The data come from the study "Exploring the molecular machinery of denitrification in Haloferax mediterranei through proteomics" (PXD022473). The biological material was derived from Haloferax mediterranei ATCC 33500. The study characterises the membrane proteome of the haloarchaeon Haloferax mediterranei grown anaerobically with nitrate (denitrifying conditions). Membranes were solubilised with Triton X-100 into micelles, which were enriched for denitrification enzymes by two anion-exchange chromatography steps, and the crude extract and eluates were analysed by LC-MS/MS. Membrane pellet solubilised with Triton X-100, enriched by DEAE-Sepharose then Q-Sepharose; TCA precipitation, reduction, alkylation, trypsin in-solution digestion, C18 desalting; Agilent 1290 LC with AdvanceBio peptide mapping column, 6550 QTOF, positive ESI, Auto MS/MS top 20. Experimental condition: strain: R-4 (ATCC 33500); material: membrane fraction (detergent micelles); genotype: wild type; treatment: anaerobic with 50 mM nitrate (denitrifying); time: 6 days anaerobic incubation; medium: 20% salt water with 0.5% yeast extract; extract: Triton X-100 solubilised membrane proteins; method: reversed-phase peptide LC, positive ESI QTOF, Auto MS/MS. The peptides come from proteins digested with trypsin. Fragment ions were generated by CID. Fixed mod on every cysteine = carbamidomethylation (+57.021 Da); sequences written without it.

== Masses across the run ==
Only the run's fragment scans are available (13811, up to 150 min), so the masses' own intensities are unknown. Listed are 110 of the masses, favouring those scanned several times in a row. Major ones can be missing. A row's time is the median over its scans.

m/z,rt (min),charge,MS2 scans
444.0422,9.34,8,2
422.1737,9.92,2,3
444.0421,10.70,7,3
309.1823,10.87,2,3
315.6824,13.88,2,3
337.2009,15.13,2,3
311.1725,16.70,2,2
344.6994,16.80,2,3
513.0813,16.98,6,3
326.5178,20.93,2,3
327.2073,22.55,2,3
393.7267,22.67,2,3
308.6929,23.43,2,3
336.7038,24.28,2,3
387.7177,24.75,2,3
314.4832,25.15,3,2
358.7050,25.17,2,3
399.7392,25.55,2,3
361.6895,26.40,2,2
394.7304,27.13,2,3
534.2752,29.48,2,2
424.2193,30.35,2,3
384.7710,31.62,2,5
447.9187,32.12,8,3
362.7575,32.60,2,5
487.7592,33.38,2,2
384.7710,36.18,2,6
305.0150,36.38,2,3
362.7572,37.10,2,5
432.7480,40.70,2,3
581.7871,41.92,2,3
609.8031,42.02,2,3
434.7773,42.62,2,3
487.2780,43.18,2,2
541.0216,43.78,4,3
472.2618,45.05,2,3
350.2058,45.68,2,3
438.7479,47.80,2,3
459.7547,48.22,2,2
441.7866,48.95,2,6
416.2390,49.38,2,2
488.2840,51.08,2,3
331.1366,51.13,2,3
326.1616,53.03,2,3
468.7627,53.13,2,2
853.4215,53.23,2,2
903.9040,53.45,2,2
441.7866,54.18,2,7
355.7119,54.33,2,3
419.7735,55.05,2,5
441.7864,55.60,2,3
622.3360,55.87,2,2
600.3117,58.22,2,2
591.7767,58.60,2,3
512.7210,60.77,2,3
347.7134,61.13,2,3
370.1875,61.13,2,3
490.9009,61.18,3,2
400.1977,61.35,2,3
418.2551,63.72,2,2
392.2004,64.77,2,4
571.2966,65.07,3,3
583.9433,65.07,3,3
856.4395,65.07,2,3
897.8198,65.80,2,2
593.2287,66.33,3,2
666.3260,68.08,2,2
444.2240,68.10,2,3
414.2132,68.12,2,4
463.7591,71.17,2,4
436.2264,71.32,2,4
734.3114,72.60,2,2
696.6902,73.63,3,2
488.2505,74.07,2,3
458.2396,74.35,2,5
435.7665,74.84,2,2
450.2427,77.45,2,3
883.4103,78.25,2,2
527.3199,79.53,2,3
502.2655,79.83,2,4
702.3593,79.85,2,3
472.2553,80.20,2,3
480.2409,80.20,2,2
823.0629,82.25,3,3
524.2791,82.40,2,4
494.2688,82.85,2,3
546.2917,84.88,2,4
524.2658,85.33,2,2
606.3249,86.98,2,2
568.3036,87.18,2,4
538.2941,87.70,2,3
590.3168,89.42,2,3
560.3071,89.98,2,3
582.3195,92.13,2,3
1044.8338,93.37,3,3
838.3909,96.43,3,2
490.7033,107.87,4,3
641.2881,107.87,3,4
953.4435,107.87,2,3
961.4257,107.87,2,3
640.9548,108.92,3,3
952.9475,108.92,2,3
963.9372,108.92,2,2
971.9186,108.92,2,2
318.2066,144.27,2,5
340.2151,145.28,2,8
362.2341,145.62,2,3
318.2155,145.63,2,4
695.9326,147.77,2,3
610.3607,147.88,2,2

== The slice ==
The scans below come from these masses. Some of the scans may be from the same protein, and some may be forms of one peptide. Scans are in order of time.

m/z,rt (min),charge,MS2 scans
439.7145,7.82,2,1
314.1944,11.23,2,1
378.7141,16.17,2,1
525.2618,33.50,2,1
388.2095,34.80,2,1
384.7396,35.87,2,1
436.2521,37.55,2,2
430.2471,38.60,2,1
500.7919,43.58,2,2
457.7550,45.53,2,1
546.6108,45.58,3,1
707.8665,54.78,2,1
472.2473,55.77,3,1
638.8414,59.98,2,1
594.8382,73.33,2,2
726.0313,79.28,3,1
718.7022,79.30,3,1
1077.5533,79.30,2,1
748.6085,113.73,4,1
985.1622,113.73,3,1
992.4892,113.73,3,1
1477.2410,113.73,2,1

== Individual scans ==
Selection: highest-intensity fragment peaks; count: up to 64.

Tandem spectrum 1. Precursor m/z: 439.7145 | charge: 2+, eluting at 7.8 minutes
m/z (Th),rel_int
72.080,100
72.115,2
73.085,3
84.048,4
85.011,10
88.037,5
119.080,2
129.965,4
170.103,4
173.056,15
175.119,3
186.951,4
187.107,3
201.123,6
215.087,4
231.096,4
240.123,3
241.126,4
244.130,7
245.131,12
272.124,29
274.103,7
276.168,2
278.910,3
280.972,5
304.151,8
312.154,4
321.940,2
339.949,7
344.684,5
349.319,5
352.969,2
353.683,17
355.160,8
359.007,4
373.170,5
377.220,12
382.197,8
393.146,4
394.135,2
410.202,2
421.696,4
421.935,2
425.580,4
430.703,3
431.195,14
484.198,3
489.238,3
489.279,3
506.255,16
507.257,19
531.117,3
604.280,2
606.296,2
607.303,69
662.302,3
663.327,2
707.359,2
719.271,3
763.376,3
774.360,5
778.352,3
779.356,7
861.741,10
Matched peaks: 72.08 = immonium V, 607.30 = y5+, 272.12 = b3+, 353.68 = y6++, 506.26 = y4+, 173.06 = b2+, 431.20 = precursor-NH3++, 377.22 = y3+, 355.16 = b4-H2O+, 304.15 = y5++, 382.20 = y7++, 244.13 = a3+, 201.12 = internal VT, 373.17 = b4+, 344.68 = y6-H2O++, 231.10 = internal TE, 175.12 = y1+, 73.09 = immonium V iso1, 489.24 = y4-NH3+, 430.70 = precursor-H2O++, 484.20 = b5-H2O+, 276.17 = y2+
Proposed sequence: DGVTETTR
P(correct): 0.99
Lower-ranked matches: none
From: Protein-export membrane protein SecD (secD, I3R6A1)

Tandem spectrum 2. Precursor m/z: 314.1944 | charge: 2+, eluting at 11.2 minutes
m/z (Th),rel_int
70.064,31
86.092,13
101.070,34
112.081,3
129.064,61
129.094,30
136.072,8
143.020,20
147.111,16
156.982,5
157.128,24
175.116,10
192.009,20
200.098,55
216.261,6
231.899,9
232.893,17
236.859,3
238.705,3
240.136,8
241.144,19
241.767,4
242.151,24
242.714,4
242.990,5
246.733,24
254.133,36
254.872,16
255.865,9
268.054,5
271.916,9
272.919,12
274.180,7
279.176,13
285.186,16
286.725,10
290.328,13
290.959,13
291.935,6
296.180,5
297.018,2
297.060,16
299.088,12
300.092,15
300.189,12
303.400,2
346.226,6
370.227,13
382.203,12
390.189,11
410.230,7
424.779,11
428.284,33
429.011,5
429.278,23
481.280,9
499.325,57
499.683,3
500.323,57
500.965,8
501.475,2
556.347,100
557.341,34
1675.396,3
Matched peaks: 556.35 = y6+, 129.06 = b2+, 499.33 = y5+, 101.07 = a2+, 428.28 = y4+, 70.06 = immonium P, 242.15 = internal GAL, 147.11 = y1+, 481.28 = b6+
Proposed sequence: AGALPAK
P(correct): 0.85
Lower-ranked matches: none
From: Protein-export membrane protein SecD (secD, I3R6A1)

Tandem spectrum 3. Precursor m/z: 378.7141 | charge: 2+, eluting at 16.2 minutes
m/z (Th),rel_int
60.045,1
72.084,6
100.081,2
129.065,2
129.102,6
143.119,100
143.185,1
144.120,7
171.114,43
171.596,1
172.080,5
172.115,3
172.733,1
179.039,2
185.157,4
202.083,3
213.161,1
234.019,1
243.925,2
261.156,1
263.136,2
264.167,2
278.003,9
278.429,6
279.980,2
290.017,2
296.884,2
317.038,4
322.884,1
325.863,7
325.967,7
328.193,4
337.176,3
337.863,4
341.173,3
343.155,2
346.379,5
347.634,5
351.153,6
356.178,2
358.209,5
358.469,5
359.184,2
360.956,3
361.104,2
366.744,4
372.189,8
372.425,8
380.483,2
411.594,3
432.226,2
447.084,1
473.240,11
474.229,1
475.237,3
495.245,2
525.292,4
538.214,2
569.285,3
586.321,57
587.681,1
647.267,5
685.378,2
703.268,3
Matched peaks: 143.12 = a2+, 586.32 = y5+, 171.11 = b2+, 473.24 = y4+, 129.10 = y1-H2O+, 358.21 = y3+, 569.29 = y5-NH3+, 172.12 = b2+ iso1, 685.38 = y6+, 213.16 = internal VL
Proposed sequence: AVLDNPK
P(correct): 0.90
Lower-ranked matches: none
From: glyceraldehyde-3-phosphate dehydrogenase (NAD(P)(+)) (phosphorylating) (gapA, I3R1S2)

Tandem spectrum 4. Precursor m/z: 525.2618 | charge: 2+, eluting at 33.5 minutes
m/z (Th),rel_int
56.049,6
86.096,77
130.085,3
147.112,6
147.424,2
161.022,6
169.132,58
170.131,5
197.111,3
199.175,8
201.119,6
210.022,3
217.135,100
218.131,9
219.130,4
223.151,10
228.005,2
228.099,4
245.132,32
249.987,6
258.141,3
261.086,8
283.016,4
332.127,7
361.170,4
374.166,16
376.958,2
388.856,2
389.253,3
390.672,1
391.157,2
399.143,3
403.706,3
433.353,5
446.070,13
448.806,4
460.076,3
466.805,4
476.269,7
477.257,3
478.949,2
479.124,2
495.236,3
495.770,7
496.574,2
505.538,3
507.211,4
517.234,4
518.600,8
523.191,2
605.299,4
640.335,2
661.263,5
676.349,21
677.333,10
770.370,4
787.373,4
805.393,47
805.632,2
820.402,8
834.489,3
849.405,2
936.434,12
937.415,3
Matched peaks: 217.14 = a2+, 86.10 = immonium L/I, 805.39 = y7+, 245.13 = b2+, 676.35 = y6+, 936.43 = y8+, 476.27 = y4+, 332.13 = internal MEA, 147.11 = y1+, 787.37 = y7-H2O+, 130.09 = y1-NH3+, 258.14 = y2-H2O+
Proposed sequence: LMEAESIEK
P(correct): 0.85
Lower-ranked matches: none
From: Proteasome subunit alpha (psmA, I3R8M7)

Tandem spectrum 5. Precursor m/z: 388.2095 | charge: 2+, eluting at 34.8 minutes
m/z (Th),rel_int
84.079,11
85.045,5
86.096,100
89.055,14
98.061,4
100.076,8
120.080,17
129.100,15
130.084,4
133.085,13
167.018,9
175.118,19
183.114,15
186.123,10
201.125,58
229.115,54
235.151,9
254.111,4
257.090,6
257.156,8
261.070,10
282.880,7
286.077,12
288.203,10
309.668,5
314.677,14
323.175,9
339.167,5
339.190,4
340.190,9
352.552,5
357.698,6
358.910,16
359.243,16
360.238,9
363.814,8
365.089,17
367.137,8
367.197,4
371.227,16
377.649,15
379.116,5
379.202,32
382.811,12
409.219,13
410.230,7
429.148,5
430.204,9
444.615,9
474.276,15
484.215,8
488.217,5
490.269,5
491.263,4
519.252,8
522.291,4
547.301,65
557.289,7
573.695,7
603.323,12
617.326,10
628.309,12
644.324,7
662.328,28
Matched peaks: 86.10 = immonium L/I, 547.30 = y5+, 201.13 = a2+, 229.12 = b2+, 379.20 = precursor-H2O++, 662.33 = y6+, 175.12 = y1+, 359.24 = y3+, 288.20 = y2+, 488.22 = b5+
Proposed sequence: LDGMAIR
P(correct): 0.90
Lower-ranked matches: none
From: glyceraldehyde-3-phosphate dehydrogenase (NAD(P)(+)) (phosphorylating) (gapA, I3R1S2)

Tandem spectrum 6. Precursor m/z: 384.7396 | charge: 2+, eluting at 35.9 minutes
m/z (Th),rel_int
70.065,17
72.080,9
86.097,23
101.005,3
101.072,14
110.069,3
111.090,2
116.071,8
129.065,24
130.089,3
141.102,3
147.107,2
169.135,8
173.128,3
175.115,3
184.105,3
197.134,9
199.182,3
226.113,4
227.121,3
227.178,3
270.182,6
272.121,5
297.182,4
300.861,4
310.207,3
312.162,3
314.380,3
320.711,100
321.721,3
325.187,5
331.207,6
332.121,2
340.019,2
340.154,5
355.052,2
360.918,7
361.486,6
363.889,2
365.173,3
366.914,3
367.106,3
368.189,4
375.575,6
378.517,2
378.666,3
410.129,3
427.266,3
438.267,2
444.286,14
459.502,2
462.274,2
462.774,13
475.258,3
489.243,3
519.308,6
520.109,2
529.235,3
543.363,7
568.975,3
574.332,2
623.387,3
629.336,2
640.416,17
Matched peaks: 320.71 = y6++, 129.07 = b2+, 86.10 = immonium L/I, 70.07 = immonium P, 640.42 = y6+, 444.29 = y4+, 101.07 = a2+, 72.08 = immonium V, 543.36 = y5+, 331.21 = y3+, 270.18 = internal VLG, 325.19 = b4+, 623.39 = y6-NH3+, 427.27 = y4-NH3+, 438.27 = b5+
Proposed sequence: GAPVLGVR
P(correct): 0.95
Lower-ranked matches: none
From: Proteasome subunit alpha (psmA, I3R8M7)

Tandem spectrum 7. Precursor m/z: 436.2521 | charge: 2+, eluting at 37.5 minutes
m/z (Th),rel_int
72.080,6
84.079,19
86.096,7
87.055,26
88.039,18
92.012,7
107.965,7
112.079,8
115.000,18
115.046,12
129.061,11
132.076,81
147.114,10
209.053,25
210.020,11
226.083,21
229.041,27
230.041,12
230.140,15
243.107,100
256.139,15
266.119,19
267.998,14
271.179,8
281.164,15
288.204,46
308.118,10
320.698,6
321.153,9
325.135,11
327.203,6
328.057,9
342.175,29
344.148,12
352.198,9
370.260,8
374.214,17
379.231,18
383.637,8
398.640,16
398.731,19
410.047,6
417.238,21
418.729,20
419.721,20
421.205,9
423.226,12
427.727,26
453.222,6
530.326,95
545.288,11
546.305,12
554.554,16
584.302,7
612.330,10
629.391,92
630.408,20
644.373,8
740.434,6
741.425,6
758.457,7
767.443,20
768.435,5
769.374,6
Matched peaks: 243.11 = b2+, 530.33 = y4+, 629.39 = y5+, 288.20 = y2+, 342.18 = b3+, 87.06 = a1+, 417.24 = y3+, 226.08 = b2-NH3+, 379.23 = y6++, 271.18 = y2-NH3+, 86.10 = immonium L/I, 584.30 = b5+, 72.08 = immonium V, 740.43 = y6-NH3+
Proposed sequence: NQVLEIR
P(correct): 0.98
Lower-ranked matches: none
From: Gas vesicle protein H (gvpH, Q02233)

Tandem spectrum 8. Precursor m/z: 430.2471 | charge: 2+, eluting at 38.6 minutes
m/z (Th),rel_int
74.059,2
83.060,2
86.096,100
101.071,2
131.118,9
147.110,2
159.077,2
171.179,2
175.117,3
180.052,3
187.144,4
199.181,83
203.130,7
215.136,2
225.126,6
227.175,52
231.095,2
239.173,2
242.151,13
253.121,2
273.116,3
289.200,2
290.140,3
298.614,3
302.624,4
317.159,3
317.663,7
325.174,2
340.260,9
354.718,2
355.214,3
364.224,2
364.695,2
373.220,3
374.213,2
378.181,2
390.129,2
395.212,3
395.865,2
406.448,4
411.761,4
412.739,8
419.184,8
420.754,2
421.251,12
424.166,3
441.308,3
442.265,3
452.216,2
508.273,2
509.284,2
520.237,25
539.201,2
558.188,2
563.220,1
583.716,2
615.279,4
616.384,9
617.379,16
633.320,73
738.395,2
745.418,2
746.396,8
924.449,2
Matched peaks: 86.10 = immonium L/I, 199.18 = a2+, 633.32 = y5+, 227.18 = b2+, 520.24 = y4+, 421.25 = precursor-H2O++, 340.26 = b3+, 746.40 = y6+, 419.18 = y3+, 187.14 = internal LT-CO, 441.31 = b4+, 317.16 = y5++, 290.14 = y2+, 273.12 = y2-NH3+, 175.12 = y1+, 74.06 = immonium T, 215.14 = internal LT, 364.70 = y6-H2O++, 231.10 = internal TE
Proposed sequence: LLLTEDR
P(correct): 0.99
Lower-ranked matches: none
From: Protein-export membrane protein SecD (secD, I3R6A1)

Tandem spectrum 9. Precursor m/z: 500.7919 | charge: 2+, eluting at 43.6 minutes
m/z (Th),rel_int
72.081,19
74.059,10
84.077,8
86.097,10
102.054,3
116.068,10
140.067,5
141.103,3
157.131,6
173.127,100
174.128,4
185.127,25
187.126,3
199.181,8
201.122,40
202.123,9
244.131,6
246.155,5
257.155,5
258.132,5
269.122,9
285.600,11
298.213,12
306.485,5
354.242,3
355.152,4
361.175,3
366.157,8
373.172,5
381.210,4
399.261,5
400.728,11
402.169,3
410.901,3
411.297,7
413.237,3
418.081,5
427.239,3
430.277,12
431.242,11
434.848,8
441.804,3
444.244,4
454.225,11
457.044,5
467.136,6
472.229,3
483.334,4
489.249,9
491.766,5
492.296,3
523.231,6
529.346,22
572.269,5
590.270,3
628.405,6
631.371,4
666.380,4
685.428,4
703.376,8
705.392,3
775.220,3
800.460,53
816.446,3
Matched peaks: 173.13 = a2+, 800.46 = y8+, 201.12 = b2+, 185.13 = internal LA, 529.35 = y5+, 72.08 = immonium V, 430.28 = y4+, 400.73 = y8++, 454.23 = b5-H2O+, 74.06 = a1+, 86.10 = immonium L/I, 628.41 = y6+, 157.13 = internal LA-CO, 373.17 = b4+, 246.16 = y2+, 666.38 = b7-H2O+, 685.43 = y7+
Proposed sequence: TVDGVVLAAR
P(correct): 0.99
Lower-ranked matches: none
From: Proteasome subunit alpha (psmA, I3R8M7)

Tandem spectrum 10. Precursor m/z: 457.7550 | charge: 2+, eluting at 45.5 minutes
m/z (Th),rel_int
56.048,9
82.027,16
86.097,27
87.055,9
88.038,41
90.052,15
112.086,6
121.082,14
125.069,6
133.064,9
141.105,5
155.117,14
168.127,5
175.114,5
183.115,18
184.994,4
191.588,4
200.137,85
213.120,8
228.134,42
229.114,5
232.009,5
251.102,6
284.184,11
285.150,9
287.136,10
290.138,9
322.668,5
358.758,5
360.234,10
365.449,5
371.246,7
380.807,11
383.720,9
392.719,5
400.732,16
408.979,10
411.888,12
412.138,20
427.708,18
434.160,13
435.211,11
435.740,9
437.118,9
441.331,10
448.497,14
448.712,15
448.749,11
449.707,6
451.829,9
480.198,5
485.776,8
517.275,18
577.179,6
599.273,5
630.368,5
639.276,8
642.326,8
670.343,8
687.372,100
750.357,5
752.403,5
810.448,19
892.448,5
Matched peaks: 687.37 = y6+, 200.14 = a2+, 228.13 = b2+, 88.04 = immonium D, 86.10 = immonium L/I, 517.28 = y4+, 400.73 = y7++, 448.75 = precursor-H2O++, 87.06 = a1+, 670.34 = y6-NH3+, 112.09 = immonium R-NH3, 630.37 = y5+
Proposed sequence: NLGINIDR
P(correct): 0.95
Lower-ranked matches: none
From: Branched-chain amino acid ABC transporter permease (livH-9, I3RB77)

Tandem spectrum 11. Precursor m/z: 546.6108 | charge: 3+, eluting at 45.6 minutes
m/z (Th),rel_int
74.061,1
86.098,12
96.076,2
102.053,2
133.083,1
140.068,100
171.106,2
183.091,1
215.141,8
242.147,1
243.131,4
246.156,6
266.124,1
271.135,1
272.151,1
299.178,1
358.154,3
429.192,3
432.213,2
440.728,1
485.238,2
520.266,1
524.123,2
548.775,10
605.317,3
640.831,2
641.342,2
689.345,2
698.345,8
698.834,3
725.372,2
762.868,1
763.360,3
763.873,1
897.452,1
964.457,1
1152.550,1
Matched peaks: 86.10 = immonium L/I, 548.78 = y12++, 215.14 = a2+, 698.35 = y15++, 246.16 = y2+, 243.13 = b2+, 605.32 = y13++, 358.15 = b3+, 429.19 = b4+, 725.37 = y7+, 102.05 = immonium E, 689.35 = y15-H2O++, 640.83 = y14++, 432.21 = y4+, 520.27 = y11++, 266.12 = internal AGH, 242.15 = internal ALG, 897.45 = y9+, 762.87 = y16++
Proposed sequence: LEDALGAATAGHVADAR
P(correct): 0.99
Lower-ranked matches: none
From: Proteasome subunit alpha (psmA, I3R8M7)

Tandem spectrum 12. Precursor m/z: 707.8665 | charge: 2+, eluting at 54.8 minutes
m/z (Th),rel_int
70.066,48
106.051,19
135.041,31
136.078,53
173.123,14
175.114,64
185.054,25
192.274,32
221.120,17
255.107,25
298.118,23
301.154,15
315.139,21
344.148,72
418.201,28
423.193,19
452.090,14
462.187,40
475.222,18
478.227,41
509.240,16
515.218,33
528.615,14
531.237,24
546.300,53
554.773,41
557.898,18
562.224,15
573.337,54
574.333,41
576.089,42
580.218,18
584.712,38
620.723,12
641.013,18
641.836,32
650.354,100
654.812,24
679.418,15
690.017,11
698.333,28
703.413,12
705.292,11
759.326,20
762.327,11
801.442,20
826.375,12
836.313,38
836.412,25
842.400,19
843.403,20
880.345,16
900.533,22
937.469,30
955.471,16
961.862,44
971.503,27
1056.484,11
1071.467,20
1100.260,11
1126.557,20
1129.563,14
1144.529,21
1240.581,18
Matched peaks: 650.35 = y11++, 573.34 = y5+, 515.22 = b4+, 641.84 = y11-NH3++, 937.47 = b8-H2O+, 255.11 = b2-NH3+, 900.53 = y8+, 801.44 = y7+, 843.40 = b7+ iso1, 1126.56 = y10-NH3+, 842.40 = b7+, 955.47 = b8+
Proposed sequence: DRQDVIDLVGER
P(correct): 0.90
Lower-ranked matches: none
From: Protein-export membrane protein SecD (secD, I3R6A1)

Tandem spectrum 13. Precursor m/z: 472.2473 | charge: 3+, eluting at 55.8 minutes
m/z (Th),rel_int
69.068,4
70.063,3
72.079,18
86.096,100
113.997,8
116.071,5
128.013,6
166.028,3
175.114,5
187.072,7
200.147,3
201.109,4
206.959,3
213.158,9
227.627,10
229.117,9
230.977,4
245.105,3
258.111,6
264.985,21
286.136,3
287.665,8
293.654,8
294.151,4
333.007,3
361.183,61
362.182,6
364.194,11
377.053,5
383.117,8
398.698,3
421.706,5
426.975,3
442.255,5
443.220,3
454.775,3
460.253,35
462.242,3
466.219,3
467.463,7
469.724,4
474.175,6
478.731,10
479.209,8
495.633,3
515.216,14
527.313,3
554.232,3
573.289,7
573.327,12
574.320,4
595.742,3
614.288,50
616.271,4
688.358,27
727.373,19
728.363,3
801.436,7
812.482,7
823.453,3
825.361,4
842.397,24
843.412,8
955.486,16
Same neutral mass as scan 12, in a different charge state. Recurring here: scan 12's b4+, b7+, b8+, y5+ and y7+.
Matched peaks: 86.10 = immonium L/I, 361.18 = y3+, 614.29 = b5+, 460.25 = y4+, 688.36 = y6+, 842.40 = b7+, 727.37 = b6+, 72.08 = immonium V, 955.49 = b8+, 515.22 = b4+, 573.33 = y5+, 364.19 = b6++, 229.12 = internal ID, 213.16 = internal VI, 187.07 = internal GE, 801.44 = y7+, 258.11 = b4++, 442.26 = y8-NH3++, 421.71 = b7++, 469.72 = b8-NH3++, 825.36 = b7-NH3+, 443.22 = y4-NH3+
Proposed sequence: DRQDVIDLVGER
P(correct): 0.99
Lower-ranked matches: none
From: Protein-export membrane protein SecD (secD, I3R6A1)

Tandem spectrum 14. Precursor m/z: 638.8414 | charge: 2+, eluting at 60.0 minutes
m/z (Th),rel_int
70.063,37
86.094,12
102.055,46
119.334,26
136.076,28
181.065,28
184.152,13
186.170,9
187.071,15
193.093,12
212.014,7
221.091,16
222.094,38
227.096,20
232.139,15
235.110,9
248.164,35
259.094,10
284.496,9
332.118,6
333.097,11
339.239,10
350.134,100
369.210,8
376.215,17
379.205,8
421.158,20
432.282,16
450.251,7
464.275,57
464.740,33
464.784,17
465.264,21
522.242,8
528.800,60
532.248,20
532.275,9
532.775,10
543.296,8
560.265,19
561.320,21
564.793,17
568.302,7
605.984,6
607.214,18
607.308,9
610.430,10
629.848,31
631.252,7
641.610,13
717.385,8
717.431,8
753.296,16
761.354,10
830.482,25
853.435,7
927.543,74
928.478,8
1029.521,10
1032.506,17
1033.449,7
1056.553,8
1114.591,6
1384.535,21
Matched peaks: 350.13 = b3+, 927.54 = y9+, 528.80 = y10++, 464.28 = y9++, 102.06 = immonium E, 70.06 = immonium P, 248.16 = y2+, 629.85 = precursor-H2O++, 136.08 = immonium Y, 830.48 = y8+, 561.32 = y5+, 560.27 = b5+, 432.28 = y4+, 221.09 = b2+, 187.07 = internal GE, 193.09 = a2+, 86.09 = immonium L/I, 1029.52 = b10+, 532.28 = a5+, 332.12 = b3-H2O+
Proposed sequence: YGEPIGVEALTK
P(correct): 0.99
Lower-ranked matches: none
From: Proteasome subunit alpha (psmA, I3R8M7)

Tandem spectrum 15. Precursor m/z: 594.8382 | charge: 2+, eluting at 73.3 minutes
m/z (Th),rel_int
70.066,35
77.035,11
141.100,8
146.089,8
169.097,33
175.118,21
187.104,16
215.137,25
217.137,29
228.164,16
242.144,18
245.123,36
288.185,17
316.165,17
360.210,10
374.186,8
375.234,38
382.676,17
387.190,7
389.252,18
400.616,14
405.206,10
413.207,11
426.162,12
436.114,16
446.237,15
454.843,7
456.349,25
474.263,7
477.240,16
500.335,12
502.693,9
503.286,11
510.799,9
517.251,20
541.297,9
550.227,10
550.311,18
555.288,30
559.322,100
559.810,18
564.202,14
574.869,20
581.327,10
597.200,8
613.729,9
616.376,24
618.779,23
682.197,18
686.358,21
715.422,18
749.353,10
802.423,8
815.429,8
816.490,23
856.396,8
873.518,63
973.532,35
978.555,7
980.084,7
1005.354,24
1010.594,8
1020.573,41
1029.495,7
Matched peaks: 559.32 = y10++, 873.52 = y8+, 1020.57 = y9+, 375.23 = y3+, 70.07 = immonium P, 169.10 = b2+, 555.29 = b6-H2O+, 616.38 = y5+, 816.49 = y7+, 175.12 = y1+, 550.31 = y10-H2O++, 316.17 = b3+, 503.29 = y4+, 510.80 = y9++, 141.10 = a2+
Proposed sequence: APFGTVLQSIR
P(correct): 0.99
Lower-ranked matches: none
From: Branched-chain amino acid ABC transporter permease (livH-9, I3RB77)

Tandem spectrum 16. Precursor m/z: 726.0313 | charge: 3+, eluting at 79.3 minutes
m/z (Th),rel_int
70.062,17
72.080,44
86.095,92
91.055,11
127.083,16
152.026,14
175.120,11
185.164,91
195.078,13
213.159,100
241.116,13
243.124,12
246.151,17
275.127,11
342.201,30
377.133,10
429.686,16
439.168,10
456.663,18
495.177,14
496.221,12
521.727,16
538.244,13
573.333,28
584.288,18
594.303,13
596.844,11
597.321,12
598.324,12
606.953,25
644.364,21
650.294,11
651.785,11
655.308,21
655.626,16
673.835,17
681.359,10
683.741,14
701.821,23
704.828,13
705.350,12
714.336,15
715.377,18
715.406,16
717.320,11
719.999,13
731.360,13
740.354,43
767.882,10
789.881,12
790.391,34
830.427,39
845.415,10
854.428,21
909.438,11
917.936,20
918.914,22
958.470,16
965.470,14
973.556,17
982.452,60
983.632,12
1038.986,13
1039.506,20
Matched peaks: 213.16 = b2+, 86.10 = immonium L/I, 185.16 = a2+, 982.45 = y19++, 72.08 = immonium V, 740.35 = y15++, 830.43 = y8+, 342.20 = b3+, 573.33 = y5+, 655.31 = y19+++, 644.36 = y6+, 917.94 = y18++, 246.15 = y2+, 715.41 = y7+, 958.47 = y10+, 1038.99 = y20++, 704.83 = y14++, 731.36 = y15-H2O++, 789.88 = y16++, 598.32 = b5+, 909.44 = y18-NH3++, 175.12 = y1+, 845.42 = y17-NH3++
Proposed sequence: VIEQQVAAELDGADAADVIAR and a sodium ion in place of a proton (+21.982 Da), position not fixed by the fragments
P(correct): 0.90
Lower-ranked matches: none
From: Protein-export membrane protein SecD (secD, I3R6A1)

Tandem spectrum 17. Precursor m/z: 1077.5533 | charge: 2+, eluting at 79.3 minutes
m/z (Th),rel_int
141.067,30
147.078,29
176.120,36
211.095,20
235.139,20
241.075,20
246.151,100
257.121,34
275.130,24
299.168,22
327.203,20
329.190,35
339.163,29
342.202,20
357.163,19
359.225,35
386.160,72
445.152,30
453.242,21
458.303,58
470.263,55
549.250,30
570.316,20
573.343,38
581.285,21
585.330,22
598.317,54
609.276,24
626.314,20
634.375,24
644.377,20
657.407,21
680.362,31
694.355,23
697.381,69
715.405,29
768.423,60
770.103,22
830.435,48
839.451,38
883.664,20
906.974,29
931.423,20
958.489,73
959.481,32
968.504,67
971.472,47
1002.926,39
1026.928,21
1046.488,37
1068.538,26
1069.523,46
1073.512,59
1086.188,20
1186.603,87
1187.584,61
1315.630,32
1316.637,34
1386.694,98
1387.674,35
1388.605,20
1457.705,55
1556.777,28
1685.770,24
Compared with scan 16, this peptide measures about 21.98 Da lighter. Shared peaks include scan 16's b3+, b5+, y5+, y6+, y7+, y8+ and y10+. Shifted by that mass, divided by the ion's charge: that scan's y19++ to 971.47.
Matched peaks: 1386.69 = y14+, 1186.60 = y12+, 958.49 = y10+, 697.38 = b6+, 968.50 = b9+, 768.42 = b7+, 1073.51 = y11+, 458.30 = y4+, 1457.71 = y15+, 470.26 = b4+, 598.32 = b5+, 830.44 = y8+, 971.47 = y19++, 839.45 = b8+, 573.34 = y5+, 1316.64 = y13+ iso1, 257.12 = internal QQ, 1315.63 = y13+, 680.36 = b6-NH3+, 715.41 = y7+, 906.97 = y18++, 1556.78 = y16+, 1068.54 = precursor-H2O++, 299.17 = internal QVA, 453.24 = b4-NH3+, 581.29 = b5-NH3+, 644.38 = y6+, 342.20 = b3+
Proposed sequence: VIEQQVAAELDGADAADVIAR
P(correct): 0.99
Lower-ranked matches: none
From: Protein-export membrane protein SecD (secD, I3R6A1)

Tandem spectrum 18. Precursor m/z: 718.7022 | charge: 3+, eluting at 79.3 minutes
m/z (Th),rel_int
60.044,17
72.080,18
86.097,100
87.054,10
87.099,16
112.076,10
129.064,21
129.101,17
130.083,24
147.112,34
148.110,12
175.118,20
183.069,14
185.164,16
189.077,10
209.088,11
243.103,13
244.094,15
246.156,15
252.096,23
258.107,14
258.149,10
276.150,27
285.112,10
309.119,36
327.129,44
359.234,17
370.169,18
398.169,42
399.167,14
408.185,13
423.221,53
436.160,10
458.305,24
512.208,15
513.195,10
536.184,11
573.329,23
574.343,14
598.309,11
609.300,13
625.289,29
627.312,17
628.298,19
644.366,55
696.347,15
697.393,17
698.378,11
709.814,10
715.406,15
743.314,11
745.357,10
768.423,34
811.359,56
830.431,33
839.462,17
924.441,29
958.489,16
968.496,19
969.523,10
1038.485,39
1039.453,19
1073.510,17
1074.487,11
The same neutral mass as scan 17, in a different charge state and at about the same time. Shared peaks include that scan's b9+, y4+, y5+, y6+, y7+, y8+, y10+ and y11+.
Matched peaks: 86.10 = immonium L/I, 644.37 = y6+, 768.42 = b7+, 830.43 = y8+, 458.31 = y4+, 573.33 = y5+, 175.12 = y1+, 968.50 = b9+, 72.08 = immonium V, 359.23 = y3+, 697.39 = b6+, 1073.51 = y11+, 839.46 = b8+, 958.49 = y10+, 87.10 = immonium L/I iso1, 185.16 = a2+, 246.16 = y2+, 715.41 = y7+, 258.11 = internal ADA, 598.31 = b5+, 698.38 = y7-NH3+
Proposed sequence: VIEQQVAAELDGADAADVIAR
P(correct): 0.99
Lower-ranked matches: none
From: Protein-export membrane protein SecD (secD, I3R6A1)

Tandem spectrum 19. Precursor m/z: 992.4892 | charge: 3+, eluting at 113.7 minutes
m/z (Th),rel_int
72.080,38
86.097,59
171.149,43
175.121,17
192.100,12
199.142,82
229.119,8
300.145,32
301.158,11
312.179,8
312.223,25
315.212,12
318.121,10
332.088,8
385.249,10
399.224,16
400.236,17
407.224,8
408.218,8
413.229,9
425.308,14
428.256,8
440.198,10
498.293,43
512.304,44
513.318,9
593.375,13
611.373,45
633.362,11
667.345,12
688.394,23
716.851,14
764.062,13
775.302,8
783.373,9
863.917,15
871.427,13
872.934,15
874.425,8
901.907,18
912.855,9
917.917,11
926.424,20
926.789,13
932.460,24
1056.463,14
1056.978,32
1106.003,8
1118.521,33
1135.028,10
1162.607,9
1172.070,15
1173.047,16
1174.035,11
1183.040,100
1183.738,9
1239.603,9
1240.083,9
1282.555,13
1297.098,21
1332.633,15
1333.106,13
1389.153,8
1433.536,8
Matched peaks: 1183.04 = y22++, 199.14 = b2+, 86.10 = immonium L/I, 611.37 = b6+, 512.30 = y4-H2O+, 171.15 = a2+, 498.29 = b5+, 72.08 = immonium V, 1118.52 = y10+, 312.22 = b3+, 932.46 = y8+, 688.39 = y6+, 1297.10 = y24++, 175.12 = y1+, 399.22 = y3-H2O+, 1332.63 = y25++, 1056.46 = y19++, 1174.04 = y22-H2O++, 1239.60 = y23++, 1389.15 = y26++, 1106.00 = y20++
Proposed sequence: VVIADLPGVADDELDVTLDADESALELR + a sodium ion in place of a proton (+21.982 Da) (site open)
P(correct): 0.40
Lower-ranked matches: none
From: Gas vesicle protein H (gvpH, Q02233), if the peptide is right

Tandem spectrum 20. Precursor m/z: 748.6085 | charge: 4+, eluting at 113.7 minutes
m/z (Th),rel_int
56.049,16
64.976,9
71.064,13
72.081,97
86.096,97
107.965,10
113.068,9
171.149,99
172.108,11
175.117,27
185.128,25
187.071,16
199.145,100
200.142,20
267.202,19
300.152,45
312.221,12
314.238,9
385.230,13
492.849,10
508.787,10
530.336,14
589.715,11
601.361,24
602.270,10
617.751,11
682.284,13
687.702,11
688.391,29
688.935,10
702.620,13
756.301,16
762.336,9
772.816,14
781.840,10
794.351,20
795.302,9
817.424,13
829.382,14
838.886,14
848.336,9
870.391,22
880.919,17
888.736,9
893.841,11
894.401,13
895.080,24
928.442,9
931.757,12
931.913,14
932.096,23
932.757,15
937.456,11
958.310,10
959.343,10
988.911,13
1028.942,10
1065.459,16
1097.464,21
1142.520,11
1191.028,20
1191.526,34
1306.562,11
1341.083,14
Matched peaks: 199.15 = b2+, 171.15 = a2+, 86.10 = immonium L/I, 72.08 = immonium V, 300.15 = internal IAD, 1191.53 = y22++ iso1, 688.39 = y6+, 175.12 = y1+, 185.13 = internal IA, 601.36 = y5+, 1191.03 = y22++, 187.07 = internal AD, 530.34 = y4+, 817.42 = y7+, 312.22 = b3+, 1142.52 = y21++, 1028.94 = y18++
Proposed sequence: VVIADLPGVADDELDVTLDADESALELR with a calcium ion in place of two protons (+37.947 Da) (unlocalised)
P(correct): 0.40
Lower-ranked matches: none
From: Gas vesicle protein H (gvpH, Q02233), if the peptide is right

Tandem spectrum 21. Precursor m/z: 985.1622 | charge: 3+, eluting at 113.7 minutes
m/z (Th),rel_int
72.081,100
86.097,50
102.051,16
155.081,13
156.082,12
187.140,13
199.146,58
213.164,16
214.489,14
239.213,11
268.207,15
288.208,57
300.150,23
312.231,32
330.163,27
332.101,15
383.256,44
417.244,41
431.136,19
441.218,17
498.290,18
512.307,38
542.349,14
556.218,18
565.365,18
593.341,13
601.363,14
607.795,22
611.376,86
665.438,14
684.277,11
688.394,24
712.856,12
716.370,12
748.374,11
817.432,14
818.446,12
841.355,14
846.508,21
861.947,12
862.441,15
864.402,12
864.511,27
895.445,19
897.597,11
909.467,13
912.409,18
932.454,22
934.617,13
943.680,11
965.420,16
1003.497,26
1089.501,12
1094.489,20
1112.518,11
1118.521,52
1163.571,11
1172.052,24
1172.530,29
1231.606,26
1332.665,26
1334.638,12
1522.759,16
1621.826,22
Matched peaks: 72.08 = immonium V, 611.38 = b6+, 199.15 = b2+, 288.21 = y2+, 1118.52 = y10+, 86.10 = immonium L/I, 417.24 = y3+, 312.23 = b3+, 330.16 = internal TLD, 864.51 = b9+, 1003.50 = y9+, 1231.61 = y11+, 1332.67 = y12+, 688.39 = y6+, 1172.05 = y22++, 932.45 = y8+, 1621.83 = b16+, 607.80 = y11-NH3++, 846.51 = b9-H2O+, 431.14 = internal ADDE, 498.29 = b5+, 1522.76 = b15+, 601.36 = y5+, 817.43 = y7+, 155.08 = internal PG, 716.37 = y13++, 1163.57 = y22-NH3++
Proposed sequence: VVIADLPGVADDELDVTLDADESALELR
P(correct): 0.99
Lower-ranked matches: none
From: Gas vesicle protein H (gvpH, Q02233)

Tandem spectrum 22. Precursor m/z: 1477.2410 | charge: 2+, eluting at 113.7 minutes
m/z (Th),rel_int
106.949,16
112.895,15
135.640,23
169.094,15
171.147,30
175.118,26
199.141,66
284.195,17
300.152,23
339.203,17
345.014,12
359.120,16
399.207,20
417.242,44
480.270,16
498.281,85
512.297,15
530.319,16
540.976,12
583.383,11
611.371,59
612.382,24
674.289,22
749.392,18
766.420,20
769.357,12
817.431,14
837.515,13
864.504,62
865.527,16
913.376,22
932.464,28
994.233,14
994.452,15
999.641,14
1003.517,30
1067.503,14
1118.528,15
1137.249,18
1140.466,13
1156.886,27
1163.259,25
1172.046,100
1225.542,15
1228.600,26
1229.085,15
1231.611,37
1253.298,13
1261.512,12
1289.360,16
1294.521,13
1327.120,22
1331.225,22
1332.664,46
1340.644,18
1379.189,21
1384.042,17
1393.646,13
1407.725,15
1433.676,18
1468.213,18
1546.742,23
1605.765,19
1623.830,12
Same neutral mass as scan 21, in a different charge state and at about the same time. The peaks in common include that scan's y3+, y7+, y8+, y9+, y10+, y11+, y12+ and y22++.
Matched peaks: 1172.05 = y22++, 498.28 = b5+, 199.14 = b2+, 864.50 = b9+, 611.37 = b6+, 1332.66 = y12+, 417.24 = y3+, 1231.61 = y11+, 1003.52 = y9+, 171.15 = a2+, 932.46 = y8+, 1228.60 = y23++, 175.12 = y1+, 300.15 = internal IAD, 1546.74 = y14+, 1468.21 = precursor-H2O++, 284.20 = internal VIA, 530.32 = y4+, 480.27 = b5-H2O+, 1407.73 = b14+, 1118.53 = y10+, 817.43 = y7+
Proposed sequence: VVIADLPGVADDELDVTLDADESALELR
P(correct): 0.90
Lower-ranked matches: none
From: Gas vesicle protein H (gvpH, Q02233)

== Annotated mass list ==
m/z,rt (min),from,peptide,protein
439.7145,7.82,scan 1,DGVTETTR,secD
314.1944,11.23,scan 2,AGALPAK,secD
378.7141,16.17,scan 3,AVLDNPK,gapA
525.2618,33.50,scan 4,LMEAESIEK,psmA
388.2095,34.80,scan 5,LDGMAIR,gapA
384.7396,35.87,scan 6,GAPVLGVR,psmA
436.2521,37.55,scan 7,NQVLEIR,gvpH
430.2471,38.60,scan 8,LLLTEDR,secD
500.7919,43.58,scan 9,TVDGVVLAAR,psmA
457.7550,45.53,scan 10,NLGINIDR,livH-9
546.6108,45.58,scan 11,LEDALGAATAGHVADAR,psmA
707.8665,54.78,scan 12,DRQDVIDLVGER,secD
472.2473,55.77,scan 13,DRQDVIDLVGER,secD
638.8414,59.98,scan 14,YGEPIGVEALTK,psmA
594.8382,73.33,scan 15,APFGTVLQSIR,livH-9
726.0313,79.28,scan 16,"VIEQQVAAELDGADAADVIAR plus a sodium ion in place of a proton (+21.982 Da), site not determined",secD
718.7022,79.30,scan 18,VIEQQVAAELDGADAADVIAR,secD
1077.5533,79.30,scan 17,VIEQQVAAELDGADAADVIAR,secD
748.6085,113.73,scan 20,"VVIADLPGVADDELDVTLDADESALELR, carrying a calcium ion in place of two protons (+37.947 Da) at an undetermined site (only a guess)","gvpH, if the peptide is right"
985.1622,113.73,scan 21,VVIADLPGVADDELDVTLDADESALELR,gvpH
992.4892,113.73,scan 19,VVIADLPGVADDELDVTLDADESALELR with a sodium ion in place of a proton (+21.982 Da) (unlocalised) (only a guess),"gvpH, if the peptide is right"
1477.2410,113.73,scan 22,VVIADLPGVADDELDVTLDADESALELR,gvpH

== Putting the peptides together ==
- Scans 1, 2, 8, 12, 13, 16, 17 and 18: 5 peptides of Protein-export membrane protein SecD (secD, I3R6A1). These scans cover residues 77-97, 133-140, 181-192, 336-342 and 517-523 of its 523 residues.
- Scans 3 and 5: 2 peptides of glyceraldehyde-3-phosphate dehydrogenase (NAD(P)(+)) (phosphorylating) (gapA, I3R1S2). These scans cover residues 36-42 and 242-248 of its 350 residues.
- Scans 4, 6, 9, 11 and 14: 5 peptides of Proteasome subunit alpha (psmA, I3R8M7). These scans cover residues 35-52, 59-67, 71-87 and 104-115 of its 244 residues.
- Scans 7, 21 and 22: 2 peptides of Gas vesicle protein H (gvpH, Q02233). These scans cover residues 145-172 and 197-203 of its 216 residues. Scans 19 and 20 may belong here too.
- Scans 10 and 15: 2 peptides of Branched-chain amino acid ABC transporter permease (livH-9, I3RB77). These scans cover residues 185-192 and 506-516 of its 662 residues.